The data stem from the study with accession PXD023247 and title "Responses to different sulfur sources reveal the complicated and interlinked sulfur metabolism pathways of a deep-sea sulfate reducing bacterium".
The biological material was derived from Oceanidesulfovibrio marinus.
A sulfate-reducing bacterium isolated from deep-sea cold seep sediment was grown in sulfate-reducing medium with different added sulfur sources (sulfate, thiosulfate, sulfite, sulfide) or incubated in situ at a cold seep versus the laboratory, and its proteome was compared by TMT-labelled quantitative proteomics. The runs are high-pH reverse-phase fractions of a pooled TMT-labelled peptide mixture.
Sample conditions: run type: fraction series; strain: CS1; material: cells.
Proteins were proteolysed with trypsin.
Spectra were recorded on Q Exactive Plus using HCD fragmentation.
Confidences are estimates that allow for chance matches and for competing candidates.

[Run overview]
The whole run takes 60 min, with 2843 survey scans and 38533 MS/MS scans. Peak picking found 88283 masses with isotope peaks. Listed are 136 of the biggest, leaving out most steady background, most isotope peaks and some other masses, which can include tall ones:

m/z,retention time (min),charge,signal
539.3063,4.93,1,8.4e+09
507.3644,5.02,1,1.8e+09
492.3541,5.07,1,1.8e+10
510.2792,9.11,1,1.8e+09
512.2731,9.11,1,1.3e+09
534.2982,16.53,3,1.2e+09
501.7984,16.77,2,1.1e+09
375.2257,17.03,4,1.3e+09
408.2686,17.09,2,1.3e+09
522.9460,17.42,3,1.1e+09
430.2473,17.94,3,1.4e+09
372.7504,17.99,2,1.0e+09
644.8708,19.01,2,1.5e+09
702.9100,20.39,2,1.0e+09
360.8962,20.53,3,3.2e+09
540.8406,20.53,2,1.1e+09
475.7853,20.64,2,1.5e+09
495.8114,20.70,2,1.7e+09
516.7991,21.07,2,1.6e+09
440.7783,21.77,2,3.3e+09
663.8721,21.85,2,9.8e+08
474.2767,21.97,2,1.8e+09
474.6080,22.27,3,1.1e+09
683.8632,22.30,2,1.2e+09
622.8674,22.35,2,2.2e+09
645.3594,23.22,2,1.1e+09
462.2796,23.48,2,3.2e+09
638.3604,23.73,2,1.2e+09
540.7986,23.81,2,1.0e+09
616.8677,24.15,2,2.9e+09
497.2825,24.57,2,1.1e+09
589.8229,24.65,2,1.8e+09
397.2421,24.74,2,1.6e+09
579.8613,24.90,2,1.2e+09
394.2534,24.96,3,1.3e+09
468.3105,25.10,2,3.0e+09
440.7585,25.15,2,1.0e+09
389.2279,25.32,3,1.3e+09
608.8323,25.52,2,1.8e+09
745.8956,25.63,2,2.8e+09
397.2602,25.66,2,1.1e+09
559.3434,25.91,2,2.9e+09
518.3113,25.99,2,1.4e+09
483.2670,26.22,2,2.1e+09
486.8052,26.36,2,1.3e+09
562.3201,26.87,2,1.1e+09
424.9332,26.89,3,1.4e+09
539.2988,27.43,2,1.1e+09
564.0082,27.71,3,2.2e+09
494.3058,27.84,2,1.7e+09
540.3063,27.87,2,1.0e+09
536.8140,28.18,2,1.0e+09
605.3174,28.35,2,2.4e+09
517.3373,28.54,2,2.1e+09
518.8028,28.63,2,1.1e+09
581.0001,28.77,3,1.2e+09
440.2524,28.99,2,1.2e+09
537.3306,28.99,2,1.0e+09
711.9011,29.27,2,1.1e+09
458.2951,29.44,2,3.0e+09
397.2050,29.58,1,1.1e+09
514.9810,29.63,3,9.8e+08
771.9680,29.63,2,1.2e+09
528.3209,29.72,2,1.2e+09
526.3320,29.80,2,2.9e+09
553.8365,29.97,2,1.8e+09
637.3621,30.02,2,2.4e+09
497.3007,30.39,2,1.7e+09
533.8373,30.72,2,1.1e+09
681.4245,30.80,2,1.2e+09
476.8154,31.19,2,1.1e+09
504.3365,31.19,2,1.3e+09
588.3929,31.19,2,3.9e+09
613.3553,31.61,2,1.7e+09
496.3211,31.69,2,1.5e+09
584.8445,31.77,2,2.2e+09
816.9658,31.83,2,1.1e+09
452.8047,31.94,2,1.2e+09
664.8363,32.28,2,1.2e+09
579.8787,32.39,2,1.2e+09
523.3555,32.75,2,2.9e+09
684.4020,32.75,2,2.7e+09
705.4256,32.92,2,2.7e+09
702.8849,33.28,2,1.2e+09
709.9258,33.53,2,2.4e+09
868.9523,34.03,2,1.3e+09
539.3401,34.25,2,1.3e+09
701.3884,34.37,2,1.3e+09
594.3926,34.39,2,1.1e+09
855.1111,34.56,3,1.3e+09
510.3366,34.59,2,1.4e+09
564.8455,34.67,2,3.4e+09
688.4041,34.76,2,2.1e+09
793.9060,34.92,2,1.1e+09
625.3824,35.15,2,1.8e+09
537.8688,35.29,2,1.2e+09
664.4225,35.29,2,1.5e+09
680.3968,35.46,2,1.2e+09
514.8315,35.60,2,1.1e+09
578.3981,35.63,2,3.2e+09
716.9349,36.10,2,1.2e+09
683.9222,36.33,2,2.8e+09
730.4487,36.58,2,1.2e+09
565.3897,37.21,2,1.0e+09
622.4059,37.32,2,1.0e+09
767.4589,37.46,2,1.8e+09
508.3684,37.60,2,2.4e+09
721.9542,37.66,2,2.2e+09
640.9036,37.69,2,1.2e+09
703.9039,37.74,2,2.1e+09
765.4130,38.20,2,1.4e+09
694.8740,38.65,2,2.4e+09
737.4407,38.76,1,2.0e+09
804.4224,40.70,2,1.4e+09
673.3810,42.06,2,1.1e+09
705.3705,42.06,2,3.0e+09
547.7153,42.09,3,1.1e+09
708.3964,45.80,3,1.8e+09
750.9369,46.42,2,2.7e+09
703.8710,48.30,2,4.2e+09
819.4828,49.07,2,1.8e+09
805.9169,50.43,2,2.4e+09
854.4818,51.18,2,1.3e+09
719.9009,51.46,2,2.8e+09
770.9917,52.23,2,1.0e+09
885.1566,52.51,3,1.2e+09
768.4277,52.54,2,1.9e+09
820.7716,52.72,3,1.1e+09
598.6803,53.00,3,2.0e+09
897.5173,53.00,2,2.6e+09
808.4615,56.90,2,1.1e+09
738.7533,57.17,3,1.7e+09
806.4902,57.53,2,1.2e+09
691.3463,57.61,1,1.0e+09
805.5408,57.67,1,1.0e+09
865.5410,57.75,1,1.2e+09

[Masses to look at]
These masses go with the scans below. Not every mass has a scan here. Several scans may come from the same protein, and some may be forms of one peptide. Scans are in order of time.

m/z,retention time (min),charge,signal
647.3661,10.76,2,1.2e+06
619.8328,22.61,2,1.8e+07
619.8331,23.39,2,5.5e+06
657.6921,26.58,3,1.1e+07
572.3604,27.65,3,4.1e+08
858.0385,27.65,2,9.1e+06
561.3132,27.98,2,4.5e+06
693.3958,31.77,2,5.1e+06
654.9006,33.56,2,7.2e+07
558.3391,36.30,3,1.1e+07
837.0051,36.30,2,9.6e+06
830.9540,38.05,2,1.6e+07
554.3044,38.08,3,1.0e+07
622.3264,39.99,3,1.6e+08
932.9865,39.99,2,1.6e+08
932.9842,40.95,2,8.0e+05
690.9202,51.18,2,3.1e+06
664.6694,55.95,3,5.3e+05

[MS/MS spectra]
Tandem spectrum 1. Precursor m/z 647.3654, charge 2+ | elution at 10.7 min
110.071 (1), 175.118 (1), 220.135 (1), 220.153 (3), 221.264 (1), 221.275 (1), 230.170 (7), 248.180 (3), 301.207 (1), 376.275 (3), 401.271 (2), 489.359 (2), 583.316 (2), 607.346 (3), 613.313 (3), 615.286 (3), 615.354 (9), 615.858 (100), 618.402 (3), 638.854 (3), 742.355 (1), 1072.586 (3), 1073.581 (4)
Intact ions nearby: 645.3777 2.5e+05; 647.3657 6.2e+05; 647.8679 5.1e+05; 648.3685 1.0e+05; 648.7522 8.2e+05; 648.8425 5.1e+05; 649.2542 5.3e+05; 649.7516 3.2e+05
Proposed sequence: no reliable match

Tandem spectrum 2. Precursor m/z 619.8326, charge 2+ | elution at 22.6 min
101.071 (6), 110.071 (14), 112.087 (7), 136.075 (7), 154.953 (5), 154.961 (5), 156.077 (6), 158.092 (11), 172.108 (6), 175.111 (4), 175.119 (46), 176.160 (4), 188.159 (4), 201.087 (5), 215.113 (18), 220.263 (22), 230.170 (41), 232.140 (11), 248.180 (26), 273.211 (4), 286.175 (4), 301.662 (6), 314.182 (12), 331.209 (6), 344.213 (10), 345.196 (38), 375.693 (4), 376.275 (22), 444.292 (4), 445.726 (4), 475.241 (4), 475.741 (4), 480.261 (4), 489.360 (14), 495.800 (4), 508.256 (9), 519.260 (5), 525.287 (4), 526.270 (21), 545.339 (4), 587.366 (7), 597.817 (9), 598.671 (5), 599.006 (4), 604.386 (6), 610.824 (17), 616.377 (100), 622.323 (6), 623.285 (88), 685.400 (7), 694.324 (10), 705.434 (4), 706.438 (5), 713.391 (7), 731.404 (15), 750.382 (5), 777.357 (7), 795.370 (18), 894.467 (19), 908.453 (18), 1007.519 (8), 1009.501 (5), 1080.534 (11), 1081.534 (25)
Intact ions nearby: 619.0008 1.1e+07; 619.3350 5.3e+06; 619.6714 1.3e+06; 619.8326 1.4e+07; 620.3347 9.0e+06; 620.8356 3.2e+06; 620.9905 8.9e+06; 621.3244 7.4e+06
Proposed sequence: (tmt)-DYN(deam)ATIVGR (99%)
Ions assigned:
m/z 175.119: y1
m/z 232.140: y2
m/z 331.209: y3
m/z 444.292: y4
m/z 545.339: y5
m/z 616.377: y6
m/z 731.404: y7
m/z 894.467: y8
m/z 345.196: b1
m/z 508.256: b2
m/z 623.285: b3
m/z 694.324: b4
m/z 795.370: b5
m/z 908.453: b6
m/z 1007.519: b7
m/z 158.092: y1-NH3
m/z 215.113: y2-NH3
m/z 314.182: y3-NH3
m/z 713.391: y7-H2O
m/z 777.357: b5-H2O
m/z 480.261: a2
m/z 610.824: prec-H2O++
m/z 286.175: int. ATI
m/z 112.087: imm R-NH3
m/z 136.075: imm Y
m/z 230.170: intact tag

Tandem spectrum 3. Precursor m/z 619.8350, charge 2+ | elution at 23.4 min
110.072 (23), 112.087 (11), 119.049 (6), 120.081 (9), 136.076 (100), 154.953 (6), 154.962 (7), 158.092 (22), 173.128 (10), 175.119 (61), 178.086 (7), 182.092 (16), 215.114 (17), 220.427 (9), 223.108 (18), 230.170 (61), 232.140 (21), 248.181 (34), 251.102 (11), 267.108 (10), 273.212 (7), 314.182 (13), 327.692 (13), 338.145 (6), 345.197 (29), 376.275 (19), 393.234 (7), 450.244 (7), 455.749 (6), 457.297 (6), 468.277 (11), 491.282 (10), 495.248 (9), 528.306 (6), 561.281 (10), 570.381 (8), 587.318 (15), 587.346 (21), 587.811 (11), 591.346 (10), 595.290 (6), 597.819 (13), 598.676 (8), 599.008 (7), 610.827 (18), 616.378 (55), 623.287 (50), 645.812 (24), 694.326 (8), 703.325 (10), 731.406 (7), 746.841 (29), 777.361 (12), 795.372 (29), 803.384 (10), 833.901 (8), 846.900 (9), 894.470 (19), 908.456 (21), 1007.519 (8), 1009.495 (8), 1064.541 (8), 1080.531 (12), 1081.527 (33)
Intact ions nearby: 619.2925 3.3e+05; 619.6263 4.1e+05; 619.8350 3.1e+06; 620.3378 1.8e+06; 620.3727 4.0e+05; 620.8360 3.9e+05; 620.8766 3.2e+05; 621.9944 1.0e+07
Same precursor as scan 2. Shared peaks include scan 2's b5, b6, b7, y1, y2, y6, y7 and y8.
Proposed sequence: (tmt)-DYN(deam)ATIVGR (99%)
Ions assigned:
m/z 175.119: y1
m/z 232.140: y2
m/z 616.378: y6
m/z 731.406: y7
m/z 894.470: y8
m/z 345.197: b1
m/z 623.287: b3
m/z 694.326: b4
m/z 795.372: b5
m/z 908.456: b6
m/z 1007.519: b7
m/z 1064.541: b8
m/z 158.092: y1-NH3
m/z 215.114: y2-NH3
m/z 314.182: y3-NH3
m/z 777.361: b5-H2O
m/z 595.290: a3
m/z 610.827: prec-H2O++
m/z 112.087: imm R-NH3
m/z 136.076: imm Y
m/z 230.170: intact tag

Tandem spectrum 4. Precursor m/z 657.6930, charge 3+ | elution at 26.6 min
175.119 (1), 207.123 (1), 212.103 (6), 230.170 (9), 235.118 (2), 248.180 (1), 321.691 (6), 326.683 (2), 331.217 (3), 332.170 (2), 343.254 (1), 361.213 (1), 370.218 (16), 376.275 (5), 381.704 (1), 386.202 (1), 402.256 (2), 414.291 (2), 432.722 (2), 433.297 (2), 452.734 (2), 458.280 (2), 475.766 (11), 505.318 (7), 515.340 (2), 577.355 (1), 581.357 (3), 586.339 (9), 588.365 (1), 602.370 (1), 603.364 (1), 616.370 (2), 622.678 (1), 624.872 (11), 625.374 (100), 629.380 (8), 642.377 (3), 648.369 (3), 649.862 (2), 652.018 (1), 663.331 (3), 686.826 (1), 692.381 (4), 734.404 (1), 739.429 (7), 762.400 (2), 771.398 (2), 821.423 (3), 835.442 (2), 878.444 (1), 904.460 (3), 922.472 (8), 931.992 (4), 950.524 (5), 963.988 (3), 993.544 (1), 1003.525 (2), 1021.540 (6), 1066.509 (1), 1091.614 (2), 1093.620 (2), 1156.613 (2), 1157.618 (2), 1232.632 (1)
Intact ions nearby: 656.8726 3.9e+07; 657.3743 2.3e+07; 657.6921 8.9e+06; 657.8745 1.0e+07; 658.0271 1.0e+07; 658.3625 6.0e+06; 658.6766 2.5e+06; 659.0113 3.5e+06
Proposed sequence: (tmt)-ALYDETVPNPHEK(tmt) (99%)
Ions assigned:
m/z 376.275: y1
m/z 505.318: y2
m/z 642.377: y3
m/z 321.691: y3++
m/z 739.429: y4
m/z 370.218: y4++
m/z 950.524: y6
m/z 475.766: y6++
m/z 414.291: b2
m/z 577.355: b3
m/z 692.381: b4
m/z 821.423: b5
m/z 922.472: b6
m/z 1021.540: b7
m/z 1232.632: b9
m/z 361.213: y4-H2O++
m/z 904.460: b6-H2O
m/z 1003.525: b7-H2O
m/z 993.544: a7
m/z 652.018: prec-NH3+++
m/z 230.170: intact tag

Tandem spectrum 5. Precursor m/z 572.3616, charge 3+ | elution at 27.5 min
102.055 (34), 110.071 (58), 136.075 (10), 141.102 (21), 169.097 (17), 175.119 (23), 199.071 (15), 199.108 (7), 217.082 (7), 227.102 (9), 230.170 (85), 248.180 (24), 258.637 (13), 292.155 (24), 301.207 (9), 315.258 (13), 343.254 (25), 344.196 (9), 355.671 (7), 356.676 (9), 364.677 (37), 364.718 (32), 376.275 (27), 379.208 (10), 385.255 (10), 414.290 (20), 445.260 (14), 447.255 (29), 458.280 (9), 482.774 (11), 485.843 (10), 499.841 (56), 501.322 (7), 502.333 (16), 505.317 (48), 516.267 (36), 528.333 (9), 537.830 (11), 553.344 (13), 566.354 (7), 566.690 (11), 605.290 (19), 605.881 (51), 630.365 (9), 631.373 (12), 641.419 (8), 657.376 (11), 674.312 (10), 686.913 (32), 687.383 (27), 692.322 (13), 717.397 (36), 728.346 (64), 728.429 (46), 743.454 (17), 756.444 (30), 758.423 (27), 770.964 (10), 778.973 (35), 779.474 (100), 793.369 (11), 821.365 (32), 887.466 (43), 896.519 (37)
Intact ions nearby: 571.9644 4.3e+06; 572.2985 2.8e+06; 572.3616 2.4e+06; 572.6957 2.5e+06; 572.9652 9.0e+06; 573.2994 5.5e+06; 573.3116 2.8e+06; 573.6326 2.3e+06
Proposed sequence: (tmt)-IANIK(tmt)PDEK(tmt) (99%)
Ions assigned:
m/z 376.275: y1
m/z 505.317: y2
m/z 717.397: y4
m/z 537.830: y5++
m/z 686.913: y8++
m/z 458.280: y8+++
m/z 343.254: b1
m/z 414.290: b2
m/z 528.333: b3
m/z 641.419: b4
m/z 499.841: b5++
m/z 605.881: b7++
m/z 315.258: a1
m/z 566.354: prec-H2O+++
m/z 102.055: imm E
m/z 230.170: intact tag
m/z 566.690: prec-H2O+++ iso1

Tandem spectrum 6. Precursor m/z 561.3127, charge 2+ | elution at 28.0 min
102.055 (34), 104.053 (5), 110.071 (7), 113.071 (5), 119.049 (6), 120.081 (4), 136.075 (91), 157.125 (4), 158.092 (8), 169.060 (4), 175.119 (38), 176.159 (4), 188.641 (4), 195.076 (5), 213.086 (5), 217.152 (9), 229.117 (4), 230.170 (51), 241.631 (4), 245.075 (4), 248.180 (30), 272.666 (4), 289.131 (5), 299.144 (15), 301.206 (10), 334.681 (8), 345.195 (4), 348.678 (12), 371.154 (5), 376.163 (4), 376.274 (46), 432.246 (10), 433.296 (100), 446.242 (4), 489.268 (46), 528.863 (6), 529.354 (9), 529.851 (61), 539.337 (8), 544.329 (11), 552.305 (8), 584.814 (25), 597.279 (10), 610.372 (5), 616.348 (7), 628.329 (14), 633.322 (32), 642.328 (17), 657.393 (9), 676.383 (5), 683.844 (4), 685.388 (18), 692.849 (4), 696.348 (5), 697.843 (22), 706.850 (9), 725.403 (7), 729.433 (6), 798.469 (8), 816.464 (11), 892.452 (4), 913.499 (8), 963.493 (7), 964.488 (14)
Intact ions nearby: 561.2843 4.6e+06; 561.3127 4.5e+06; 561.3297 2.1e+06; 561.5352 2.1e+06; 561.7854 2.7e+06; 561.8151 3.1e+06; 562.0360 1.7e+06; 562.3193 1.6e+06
Proposed sequence: (tmt)-SELGLSMR (90%)
Ions assigned:
m/z 175.119: y1
m/z 676.383: y6
m/z 446.242: b2
m/z 616.348: b4
m/z 729.433: b5
m/z 816.464: b6
m/z 158.092: y1-NH3
m/z 289.131: y2-NH3
m/z 376.163: y3-NH3
m/z 552.305: prec-H2O++
m/z 102.055: imm E
m/z 104.053: imm M
m/z 230.170: intact tag

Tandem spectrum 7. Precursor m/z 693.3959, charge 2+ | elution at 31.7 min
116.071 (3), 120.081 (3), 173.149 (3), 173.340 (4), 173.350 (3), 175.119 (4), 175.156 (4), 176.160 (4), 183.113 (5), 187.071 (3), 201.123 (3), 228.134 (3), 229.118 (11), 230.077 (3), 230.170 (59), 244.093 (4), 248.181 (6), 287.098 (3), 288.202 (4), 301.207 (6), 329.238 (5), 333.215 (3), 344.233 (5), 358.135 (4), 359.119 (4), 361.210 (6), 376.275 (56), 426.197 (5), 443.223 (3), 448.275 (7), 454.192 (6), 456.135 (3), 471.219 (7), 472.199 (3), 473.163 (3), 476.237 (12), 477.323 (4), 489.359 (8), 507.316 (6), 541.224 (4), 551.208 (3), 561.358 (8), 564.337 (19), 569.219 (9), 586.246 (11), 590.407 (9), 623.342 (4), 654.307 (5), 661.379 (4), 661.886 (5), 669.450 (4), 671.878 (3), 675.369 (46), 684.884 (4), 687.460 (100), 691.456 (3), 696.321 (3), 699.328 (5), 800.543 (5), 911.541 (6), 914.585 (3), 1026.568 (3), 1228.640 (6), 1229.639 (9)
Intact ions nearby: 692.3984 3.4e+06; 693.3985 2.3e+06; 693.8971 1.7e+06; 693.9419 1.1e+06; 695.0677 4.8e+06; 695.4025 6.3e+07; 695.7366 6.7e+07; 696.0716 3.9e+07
Proposed sequence: IDAGDNLPTLK(tmt) (99%)
Ions assigned:
m/z 376.275: y1
m/z 489.359: y2
m/z 590.407: y3
m/z 687.460: y4
m/z 800.543: y5
m/z 914.585: y6
m/z 229.118: b2
m/z 472.199: b5
m/z 586.246: b6
m/z 699.328: b7
m/z 669.450: y4-H2O
m/z 454.192: b5-H2O
m/z 569.219: b6-NH3
m/z 201.123: a2
m/z 684.884: prec-NH3++
m/z 187.071: int. DA
m/z 228.134: int. NL
m/z 230.077: int. DN
m/z 244.093: int. DAG
m/z 287.098: int. GDN
m/z 358.135: int. AGDN
m/z 359.119: int. DAGD
m/z 230.170: intact tag

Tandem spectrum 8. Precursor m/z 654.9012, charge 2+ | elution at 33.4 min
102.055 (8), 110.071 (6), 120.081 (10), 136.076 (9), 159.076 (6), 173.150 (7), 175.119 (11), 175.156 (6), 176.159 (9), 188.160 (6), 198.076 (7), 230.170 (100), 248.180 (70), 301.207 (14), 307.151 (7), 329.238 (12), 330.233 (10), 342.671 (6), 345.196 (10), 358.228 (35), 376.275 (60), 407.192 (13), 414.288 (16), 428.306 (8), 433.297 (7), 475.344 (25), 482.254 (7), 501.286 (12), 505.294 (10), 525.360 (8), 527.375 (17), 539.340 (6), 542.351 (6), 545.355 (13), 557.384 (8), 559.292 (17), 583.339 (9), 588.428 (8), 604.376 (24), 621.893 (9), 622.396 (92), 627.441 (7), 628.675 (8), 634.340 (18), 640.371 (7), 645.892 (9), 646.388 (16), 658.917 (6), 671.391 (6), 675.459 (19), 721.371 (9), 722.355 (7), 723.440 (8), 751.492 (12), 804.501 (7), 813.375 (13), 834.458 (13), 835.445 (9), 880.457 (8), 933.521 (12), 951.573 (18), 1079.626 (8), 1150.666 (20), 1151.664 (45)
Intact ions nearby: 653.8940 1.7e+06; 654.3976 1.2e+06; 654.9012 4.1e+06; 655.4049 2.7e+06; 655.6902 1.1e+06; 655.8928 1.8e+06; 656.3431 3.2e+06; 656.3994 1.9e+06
Proposed sequence: (tmt)-QFESIVK(tmt) (99%)
Ions assigned:
m/z 376.275: y1
m/z 475.344: y2
m/z 588.428: y3
m/z 675.459: y4
m/z 804.501: y5
m/z 951.573: y6
m/z 358.228: b1
m/z 505.294: b2
m/z 634.340: b3
m/z 721.371: b4
m/z 834.458: b5
m/z 933.521: b6
m/z 330.233: a1
m/z 645.892: prec-H2O++
m/z 646.388: prec-NH3++
m/z 102.055: imm E
m/z 120.081: imm F
m/z 230.170: intact tag

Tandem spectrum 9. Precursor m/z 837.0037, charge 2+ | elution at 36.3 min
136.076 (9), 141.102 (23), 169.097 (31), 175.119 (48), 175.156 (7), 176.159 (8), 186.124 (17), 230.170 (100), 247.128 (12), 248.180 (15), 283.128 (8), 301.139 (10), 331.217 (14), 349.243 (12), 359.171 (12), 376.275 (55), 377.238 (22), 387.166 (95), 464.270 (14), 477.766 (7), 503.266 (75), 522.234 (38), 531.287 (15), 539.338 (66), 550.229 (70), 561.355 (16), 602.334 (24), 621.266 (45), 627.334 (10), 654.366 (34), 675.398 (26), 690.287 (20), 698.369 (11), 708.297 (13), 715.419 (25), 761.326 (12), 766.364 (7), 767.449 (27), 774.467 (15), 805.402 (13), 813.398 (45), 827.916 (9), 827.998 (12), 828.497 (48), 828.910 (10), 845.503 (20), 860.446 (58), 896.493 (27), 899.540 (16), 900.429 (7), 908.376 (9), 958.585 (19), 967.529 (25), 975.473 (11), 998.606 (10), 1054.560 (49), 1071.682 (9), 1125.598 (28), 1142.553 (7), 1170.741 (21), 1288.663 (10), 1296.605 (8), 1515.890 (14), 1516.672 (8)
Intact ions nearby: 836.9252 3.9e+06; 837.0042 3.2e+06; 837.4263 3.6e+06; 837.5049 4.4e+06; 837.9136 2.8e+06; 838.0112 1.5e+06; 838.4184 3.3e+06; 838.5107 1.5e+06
Proposed sequence: (tmt)-TGDVILAVNGQK(tmt) (99%)
Ions assigned:
m/z 376.275: y1
m/z 561.355: y3
m/z 675.398: y4
m/z 774.467: y5
m/z 845.503: y6
m/z 958.585: y7
m/z 1170.741: y9
m/z 331.217: b1
m/z 503.266: b3
m/z 602.334: b4
m/z 715.419: b5
m/z 828.497: b6
m/z 899.540: b7
m/z 998.606: b8
m/z 827.998: prec-H2O++
m/z 230.170: intact tag

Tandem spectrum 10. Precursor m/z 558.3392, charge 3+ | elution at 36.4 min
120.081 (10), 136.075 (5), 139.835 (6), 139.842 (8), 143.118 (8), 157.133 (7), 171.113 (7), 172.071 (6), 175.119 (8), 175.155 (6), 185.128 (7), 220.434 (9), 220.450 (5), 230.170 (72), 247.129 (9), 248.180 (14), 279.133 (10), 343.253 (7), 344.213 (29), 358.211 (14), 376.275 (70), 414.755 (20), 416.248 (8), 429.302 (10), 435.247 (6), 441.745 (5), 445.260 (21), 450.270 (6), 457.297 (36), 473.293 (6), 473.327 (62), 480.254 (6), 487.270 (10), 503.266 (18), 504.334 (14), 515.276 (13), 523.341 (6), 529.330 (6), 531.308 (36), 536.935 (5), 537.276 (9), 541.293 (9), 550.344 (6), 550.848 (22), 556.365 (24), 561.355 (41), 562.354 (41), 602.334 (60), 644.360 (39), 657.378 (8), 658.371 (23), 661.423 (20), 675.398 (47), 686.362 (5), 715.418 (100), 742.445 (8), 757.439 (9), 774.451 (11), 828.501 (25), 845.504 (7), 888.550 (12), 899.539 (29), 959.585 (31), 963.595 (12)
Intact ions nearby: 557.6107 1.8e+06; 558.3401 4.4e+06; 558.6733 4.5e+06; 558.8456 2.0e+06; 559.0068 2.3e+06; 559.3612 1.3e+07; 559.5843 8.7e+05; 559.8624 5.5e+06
The same neutral mass as scan 9, in a different charge state and at about the same time. Shared peaks include scan 9's b4, b5, b6, b7, y1, y3, y4 and y6.
Proposed sequence: (tmt)-TGDVILAVNGQK(tmt) (99%)
Ions assigned:
m/z 376.275: y1
m/z 504.334: y2
m/z 561.355: y3
m/z 675.398: y4
m/z 845.504: y6
m/z 503.266: b3
m/z 602.334: b4
m/z 715.418: b5
m/z 828.501: b6
m/z 899.539: b7
m/z 658.371: y4-NH3
m/z 757.439: y5-NH3
m/z 230.170: intact tag

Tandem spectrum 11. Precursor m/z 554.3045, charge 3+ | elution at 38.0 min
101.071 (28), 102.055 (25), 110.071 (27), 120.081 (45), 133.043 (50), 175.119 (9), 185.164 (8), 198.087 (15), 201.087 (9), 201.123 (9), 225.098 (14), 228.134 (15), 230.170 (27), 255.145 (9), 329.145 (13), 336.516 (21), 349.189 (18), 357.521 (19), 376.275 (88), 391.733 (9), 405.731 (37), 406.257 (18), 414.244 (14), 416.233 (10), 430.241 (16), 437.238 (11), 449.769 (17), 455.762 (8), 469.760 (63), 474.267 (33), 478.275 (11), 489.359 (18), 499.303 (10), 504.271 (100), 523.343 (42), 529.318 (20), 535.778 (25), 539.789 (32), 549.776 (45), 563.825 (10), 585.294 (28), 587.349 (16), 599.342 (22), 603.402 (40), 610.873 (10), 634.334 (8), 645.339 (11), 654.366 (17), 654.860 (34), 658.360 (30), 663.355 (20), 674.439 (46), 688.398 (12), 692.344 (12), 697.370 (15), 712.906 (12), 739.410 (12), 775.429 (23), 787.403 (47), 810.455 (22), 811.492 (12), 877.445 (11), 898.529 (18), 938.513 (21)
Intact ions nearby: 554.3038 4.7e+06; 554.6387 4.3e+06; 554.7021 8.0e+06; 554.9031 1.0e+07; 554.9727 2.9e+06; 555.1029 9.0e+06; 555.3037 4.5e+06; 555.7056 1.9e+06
Proposed sequence: (tmt)-DALEEVSTITTPR (90%)
Ions assigned:
m/z 175.119: y1
m/z 474.267: y4
m/z 587.349: y5
m/z 688.398: y6
m/z 775.429: y7
m/z 416.233: b2
m/z 529.318: b3
m/z 658.360: b4
m/z 787.403: b5
m/z 255.145: y2-NH3
m/z 102.055: imm E
m/z 230.170: intact tag

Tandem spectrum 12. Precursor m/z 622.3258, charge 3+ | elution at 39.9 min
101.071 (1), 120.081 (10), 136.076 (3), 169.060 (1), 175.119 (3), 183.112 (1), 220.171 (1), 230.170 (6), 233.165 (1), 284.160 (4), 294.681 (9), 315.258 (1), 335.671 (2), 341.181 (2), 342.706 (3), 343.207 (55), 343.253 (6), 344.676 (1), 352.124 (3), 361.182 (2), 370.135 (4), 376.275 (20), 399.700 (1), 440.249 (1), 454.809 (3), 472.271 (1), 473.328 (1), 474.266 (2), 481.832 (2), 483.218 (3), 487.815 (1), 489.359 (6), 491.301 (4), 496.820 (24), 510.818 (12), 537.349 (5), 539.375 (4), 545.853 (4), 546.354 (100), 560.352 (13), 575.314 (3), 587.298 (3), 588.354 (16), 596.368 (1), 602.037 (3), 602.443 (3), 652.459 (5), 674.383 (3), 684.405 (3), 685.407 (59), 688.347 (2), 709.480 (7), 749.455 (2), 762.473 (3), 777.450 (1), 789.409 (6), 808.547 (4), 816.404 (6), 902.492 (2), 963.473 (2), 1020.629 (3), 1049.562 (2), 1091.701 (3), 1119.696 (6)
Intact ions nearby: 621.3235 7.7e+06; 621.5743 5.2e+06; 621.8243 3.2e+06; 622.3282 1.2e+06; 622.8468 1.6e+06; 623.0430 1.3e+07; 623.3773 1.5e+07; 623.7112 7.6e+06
Proposed sequence: (tmt)-NQDTQFIDVTLGER (90%)
Ions assigned:
m/z 175.119: y1
m/z 361.182: y3
m/z 474.266: y4
m/z 575.314: y5
m/z 674.383: y6
m/z 789.409: y7
m/z 902.492: y8
m/z 1049.562: y9
m/z 472.271: b2
m/z 587.298: b3
m/z 688.347: b4
m/z 816.404: b5
m/z 963.473: b6
m/z 101.071: imm Q
m/z 120.081: imm F
m/z 230.170: intact tag

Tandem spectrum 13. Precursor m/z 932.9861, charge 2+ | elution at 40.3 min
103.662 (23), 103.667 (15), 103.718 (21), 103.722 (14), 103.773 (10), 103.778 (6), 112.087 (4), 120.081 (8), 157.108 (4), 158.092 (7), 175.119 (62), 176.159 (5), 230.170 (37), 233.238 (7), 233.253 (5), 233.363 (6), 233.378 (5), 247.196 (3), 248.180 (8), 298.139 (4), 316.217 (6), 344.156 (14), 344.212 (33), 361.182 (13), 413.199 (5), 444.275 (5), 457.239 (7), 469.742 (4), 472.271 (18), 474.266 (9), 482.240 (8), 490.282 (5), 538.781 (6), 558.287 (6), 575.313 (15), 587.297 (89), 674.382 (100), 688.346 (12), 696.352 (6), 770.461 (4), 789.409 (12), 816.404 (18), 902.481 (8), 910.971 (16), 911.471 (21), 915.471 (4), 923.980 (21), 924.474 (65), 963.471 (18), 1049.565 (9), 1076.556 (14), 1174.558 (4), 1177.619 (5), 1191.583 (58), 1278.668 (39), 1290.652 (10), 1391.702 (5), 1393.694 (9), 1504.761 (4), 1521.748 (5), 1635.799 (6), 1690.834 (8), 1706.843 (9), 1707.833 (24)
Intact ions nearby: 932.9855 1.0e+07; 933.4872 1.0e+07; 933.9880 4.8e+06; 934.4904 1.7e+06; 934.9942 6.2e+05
Same neutral mass as scan 12, at another charge and at about the same time. Recurring here: scan 12's b6, y1, y3, y4, y5, y6, y7 and y9.
Proposed sequence: (tmt)-NQDTQFIDVTLGER (99%)
Ions assigned:
m/z 175.119: y1
m/z 361.182: y3
m/z 474.266: y4
m/z 575.313: y5
m/z 674.382: y6
m/z 789.409: y7
m/z 1049.565: y9
m/z 1177.619: y10
m/z 1278.668: y11
m/z 1393.694: y12
m/z 1521.748: y13
m/z 344.212: b1
m/z 472.271: b2
m/z 587.297: b3
m/z 688.346: b4
m/z 816.404: b5
m/z 963.471: b6
m/z 1076.556: b7
m/z 1191.583: b8
m/z 1290.652: b9
m/z 1391.702: b10
m/z 1690.834: b13
m/z 157.108: y1-H2O
m/z 158.092: y1-NH3
m/z 344.156: y3-NH3
m/z 457.239: y4-NH3
m/z 558.287: y5-NH3
m/z 1174.558: b8-NH3
m/z 316.217: a1
m/z 444.275: a2
m/z 923.980: prec-H2O++
m/z 924.474: prec-NH3++
m/z 112.087: imm R-NH3
m/z 120.081: imm F
m/z 230.170: intact tag

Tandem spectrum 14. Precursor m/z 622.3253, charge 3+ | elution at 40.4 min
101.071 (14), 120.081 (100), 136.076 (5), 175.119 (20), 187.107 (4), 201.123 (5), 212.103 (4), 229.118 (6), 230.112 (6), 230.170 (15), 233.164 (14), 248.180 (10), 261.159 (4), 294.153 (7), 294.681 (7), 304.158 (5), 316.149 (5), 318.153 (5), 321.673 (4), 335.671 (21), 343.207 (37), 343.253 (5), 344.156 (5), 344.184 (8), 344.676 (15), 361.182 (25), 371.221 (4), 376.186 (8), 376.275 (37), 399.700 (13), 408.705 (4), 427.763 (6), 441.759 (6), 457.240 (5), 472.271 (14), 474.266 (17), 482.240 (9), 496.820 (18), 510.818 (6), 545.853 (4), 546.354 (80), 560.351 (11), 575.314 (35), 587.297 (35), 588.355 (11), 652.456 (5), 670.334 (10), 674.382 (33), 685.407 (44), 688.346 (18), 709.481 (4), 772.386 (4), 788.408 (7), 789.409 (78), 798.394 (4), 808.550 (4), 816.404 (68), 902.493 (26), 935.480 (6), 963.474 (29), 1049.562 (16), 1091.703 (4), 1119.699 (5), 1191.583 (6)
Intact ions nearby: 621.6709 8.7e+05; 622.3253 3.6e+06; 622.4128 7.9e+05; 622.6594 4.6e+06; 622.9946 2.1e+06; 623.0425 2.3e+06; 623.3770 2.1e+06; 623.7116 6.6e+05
The same precursor as scan 12. The peaks in common include that scan's y1, y3, y4, y5, y6, y7, y8 and y9.
Proposed sequence: (tmt)-NQDTQFIDVTLGER (99%)
Ions assigned:
m/z 175.119: y1
m/z 304.158: y2
m/z 361.182: y3
m/z 474.266: y4
m/z 575.314: y5
m/z 674.382: y6
m/z 789.409: y7
m/z 902.493: y8
m/z 1049.562: y9
m/z 472.271: b2
m/z 587.297: b3
m/z 688.346: b4
m/z 816.404: b5
m/z 963.474: b6
m/z 1191.583: b8
m/z 344.156: y3-NH3
m/z 457.240: y4-NH3
m/z 772.386: y7-NH3
m/z 670.334: b4-H2O
m/z 798.394: b5-H2O
m/z 788.408: a5
m/z 935.480: a6
m/z 201.123: int. VT
m/z 212.103: int. TQ-H2O
m/z 229.118: int. ID
m/z 230.112: int. TQ
m/z 233.164: int. FI-CO
m/z 261.159: int. FI
m/z 316.149: int. DVT
m/z 376.186: int. FID
m/z 101.071: imm Q
m/z 120.081: imm F
m/z 230.170: intact tag

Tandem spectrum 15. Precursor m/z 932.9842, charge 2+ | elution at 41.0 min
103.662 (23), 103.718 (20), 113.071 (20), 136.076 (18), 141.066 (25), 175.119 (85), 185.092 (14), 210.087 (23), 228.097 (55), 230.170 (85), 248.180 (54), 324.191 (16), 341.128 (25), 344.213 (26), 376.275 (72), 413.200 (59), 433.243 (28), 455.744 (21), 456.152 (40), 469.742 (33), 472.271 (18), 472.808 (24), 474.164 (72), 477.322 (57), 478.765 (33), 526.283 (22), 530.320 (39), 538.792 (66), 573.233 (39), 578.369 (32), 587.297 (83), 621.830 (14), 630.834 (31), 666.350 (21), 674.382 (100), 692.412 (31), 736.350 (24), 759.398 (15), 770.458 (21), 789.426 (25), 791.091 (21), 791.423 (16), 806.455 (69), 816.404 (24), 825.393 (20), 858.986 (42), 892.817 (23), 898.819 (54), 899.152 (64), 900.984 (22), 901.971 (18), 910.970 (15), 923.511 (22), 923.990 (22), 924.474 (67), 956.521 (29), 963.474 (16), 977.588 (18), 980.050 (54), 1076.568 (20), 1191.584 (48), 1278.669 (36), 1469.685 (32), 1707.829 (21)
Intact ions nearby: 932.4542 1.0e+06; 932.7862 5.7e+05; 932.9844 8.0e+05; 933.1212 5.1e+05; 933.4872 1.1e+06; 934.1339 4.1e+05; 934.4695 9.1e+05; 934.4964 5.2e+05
The same neutral mass as scan 14, in a different charge state. The peaks in common include scan 14's b2, b3, b5, b6, b8, y1 and y6.
Proposed sequence: (tmt)-NQDTQFIDVTLGER (99%)
Ions assigned:
m/z 175.119: y1
m/z 674.382: y6
m/z 1278.669: y11
m/z 344.213: b1
m/z 472.271: b2
m/z 587.297: b3
m/z 816.404: b5
m/z 963.474: b6
m/z 1191.584: b8
m/z 630.834: y11-H2O++
m/z 924.474: prec-NH3++
m/z 230.170: intact tag

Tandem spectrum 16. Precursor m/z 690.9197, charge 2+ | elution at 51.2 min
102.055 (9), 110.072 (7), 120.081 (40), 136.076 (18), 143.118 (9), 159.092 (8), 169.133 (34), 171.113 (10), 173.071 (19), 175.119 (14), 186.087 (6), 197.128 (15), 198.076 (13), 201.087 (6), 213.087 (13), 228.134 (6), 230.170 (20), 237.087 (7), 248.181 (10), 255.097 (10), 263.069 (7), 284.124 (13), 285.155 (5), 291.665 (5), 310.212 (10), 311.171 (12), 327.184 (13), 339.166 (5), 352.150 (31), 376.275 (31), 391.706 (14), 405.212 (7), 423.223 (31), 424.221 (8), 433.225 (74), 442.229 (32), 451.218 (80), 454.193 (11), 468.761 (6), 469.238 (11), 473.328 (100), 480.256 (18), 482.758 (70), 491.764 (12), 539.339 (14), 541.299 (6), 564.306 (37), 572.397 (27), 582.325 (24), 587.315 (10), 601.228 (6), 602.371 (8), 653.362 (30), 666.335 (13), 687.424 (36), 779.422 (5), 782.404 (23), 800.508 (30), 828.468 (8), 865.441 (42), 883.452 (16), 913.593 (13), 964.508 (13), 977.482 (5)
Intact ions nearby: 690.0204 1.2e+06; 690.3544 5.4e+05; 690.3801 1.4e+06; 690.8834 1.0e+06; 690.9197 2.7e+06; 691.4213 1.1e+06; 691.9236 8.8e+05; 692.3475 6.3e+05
Proposed sequence: no peptide assigned

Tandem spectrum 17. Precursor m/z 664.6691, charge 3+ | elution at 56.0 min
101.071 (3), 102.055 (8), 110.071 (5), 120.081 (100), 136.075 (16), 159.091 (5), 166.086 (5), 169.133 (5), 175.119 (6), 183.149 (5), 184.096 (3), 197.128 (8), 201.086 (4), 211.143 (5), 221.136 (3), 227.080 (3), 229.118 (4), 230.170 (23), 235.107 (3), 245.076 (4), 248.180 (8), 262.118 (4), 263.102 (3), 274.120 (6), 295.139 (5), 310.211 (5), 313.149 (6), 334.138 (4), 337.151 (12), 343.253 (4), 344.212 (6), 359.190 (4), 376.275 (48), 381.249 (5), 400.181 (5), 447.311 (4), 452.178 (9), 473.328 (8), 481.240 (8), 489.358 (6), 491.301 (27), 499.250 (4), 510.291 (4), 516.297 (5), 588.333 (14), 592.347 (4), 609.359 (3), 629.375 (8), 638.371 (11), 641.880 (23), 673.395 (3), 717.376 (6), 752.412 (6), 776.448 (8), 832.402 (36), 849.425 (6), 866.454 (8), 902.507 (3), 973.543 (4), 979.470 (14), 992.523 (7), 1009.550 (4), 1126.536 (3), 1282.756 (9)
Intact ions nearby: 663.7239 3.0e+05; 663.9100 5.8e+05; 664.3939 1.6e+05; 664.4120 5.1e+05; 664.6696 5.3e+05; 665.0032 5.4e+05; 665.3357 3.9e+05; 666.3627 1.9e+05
Proposed sequence: (tmt)-GGPFEDFFNNFDK(tmt) (99%)
Ions assigned:
m/z 376.275: y1
m/z 491.301: y2
m/z 638.371: y3
m/z 752.412: y4
m/z 866.454: y5
m/z 344.212: b2
m/z 588.333: b4
m/z 717.376: b5
m/z 832.402: b6
m/z 979.470: b7
m/z 1126.536: b8
m/z 849.425: y5-NH3
m/z 235.107: int. DF-CO
m/z 245.076: int. ED
m/z 262.118: int. FN
m/z 263.102: int. DF
m/z 102.055: imm E
m/z 120.081: imm F
m/z 230.170: intact tag

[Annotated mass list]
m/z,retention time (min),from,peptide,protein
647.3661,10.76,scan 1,not assigned,-
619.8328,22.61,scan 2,(tmt)-DYN(deam)ATIVGR,Probable periplasmic serine endoprotease DegP-like (A0A6P1ZI47)
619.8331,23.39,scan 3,(tmt)-DYN(deam)ATIVGR,Probable periplasmic serine endoprotease DegP-like (A0A6P1ZI47)
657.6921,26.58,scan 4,(tmt)-ALYDETVPNPHEK(tmt),Alcohol dehydrogenase (A0A6P1ZHW3)
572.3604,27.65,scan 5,(tmt)-IANIK(tmt)PDEK(tmt),Probable periplasmic serine endoprotease DegP-like (A0A6P1ZI47)
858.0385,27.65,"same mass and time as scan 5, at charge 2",(tmt)-IANIK(tmt)PDEK(tmt),Probable periplasmic serine endoprotease DegP-like (A0A6P1ZI47)
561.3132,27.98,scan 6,(tmt)-SELGLSMR,Probable periplasmic serine endoprotease DegP-like (A0A6P1ZI47)
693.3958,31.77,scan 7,IDAGDNLPTLK(tmt),Probable periplasmic serine endoprotease DegP-like (A0A6P1ZI47)
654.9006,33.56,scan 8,(tmt)-QFESIVK(tmt),Probable periplasmic serine endoprotease DegP-like (A0A6P1ZI47)
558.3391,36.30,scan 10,(tmt)-TGDVILAVNGQK(tmt),Probable periplasmic serine endoprotease DegP-like (A0A6P1ZI47)
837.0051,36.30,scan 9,(tmt)-TGDVILAVNGQK(tmt),Probable periplasmic serine endoprotease DegP-like (A0A6P1ZI47)
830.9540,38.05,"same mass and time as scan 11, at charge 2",(tmt)-DALEEVSTITTPR,Alcohol dehydrogenase (A0A6P1ZHW3)
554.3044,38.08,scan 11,(tmt)-DALEEVSTITTPR,Alcohol dehydrogenase (A0A6P1ZHW3)
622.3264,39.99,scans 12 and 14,(tmt)-NQDTQFIDVTLGER,Probable periplasmic serine endoprotease DegP-like (A0A6P1ZI47)
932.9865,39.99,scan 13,(tmt)-NQDTQFIDVTLGER,Probable periplasmic serine endoprotease DegP-like (A0A6P1ZI47)
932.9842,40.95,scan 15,(tmt)-NQDTQFIDVTLGER,Probable periplasmic serine endoprotease DegP-like (A0A6P1ZI47)
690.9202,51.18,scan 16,not assigned,-
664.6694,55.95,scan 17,(tmt)-GGPFEDFFNNFDK(tmt),Probable periplasmic serine endoprotease DegP-like (A0A6P1ZI47)

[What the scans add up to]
- Scans 2, 3, 5, 6, 7, 8, 9, 10, 12, 13, 14, 15 and 17: 8 peptides of Probable periplasmic serine endoprotease DegP-like (DQK91_11640, A0A6P1ZI47). These scans cover residues 72-84, 130-138, 149-159, 310-321, 332-340, 348-361, 382-389 and 442-448 of its 476 residues.
- Scans 4 and 11: 2 peptides of Alcohol dehydrogenase (DQK91_05645, A0A6P1ZHW3). These scans cover residues 62-74 and 360-372 of its 387 residues.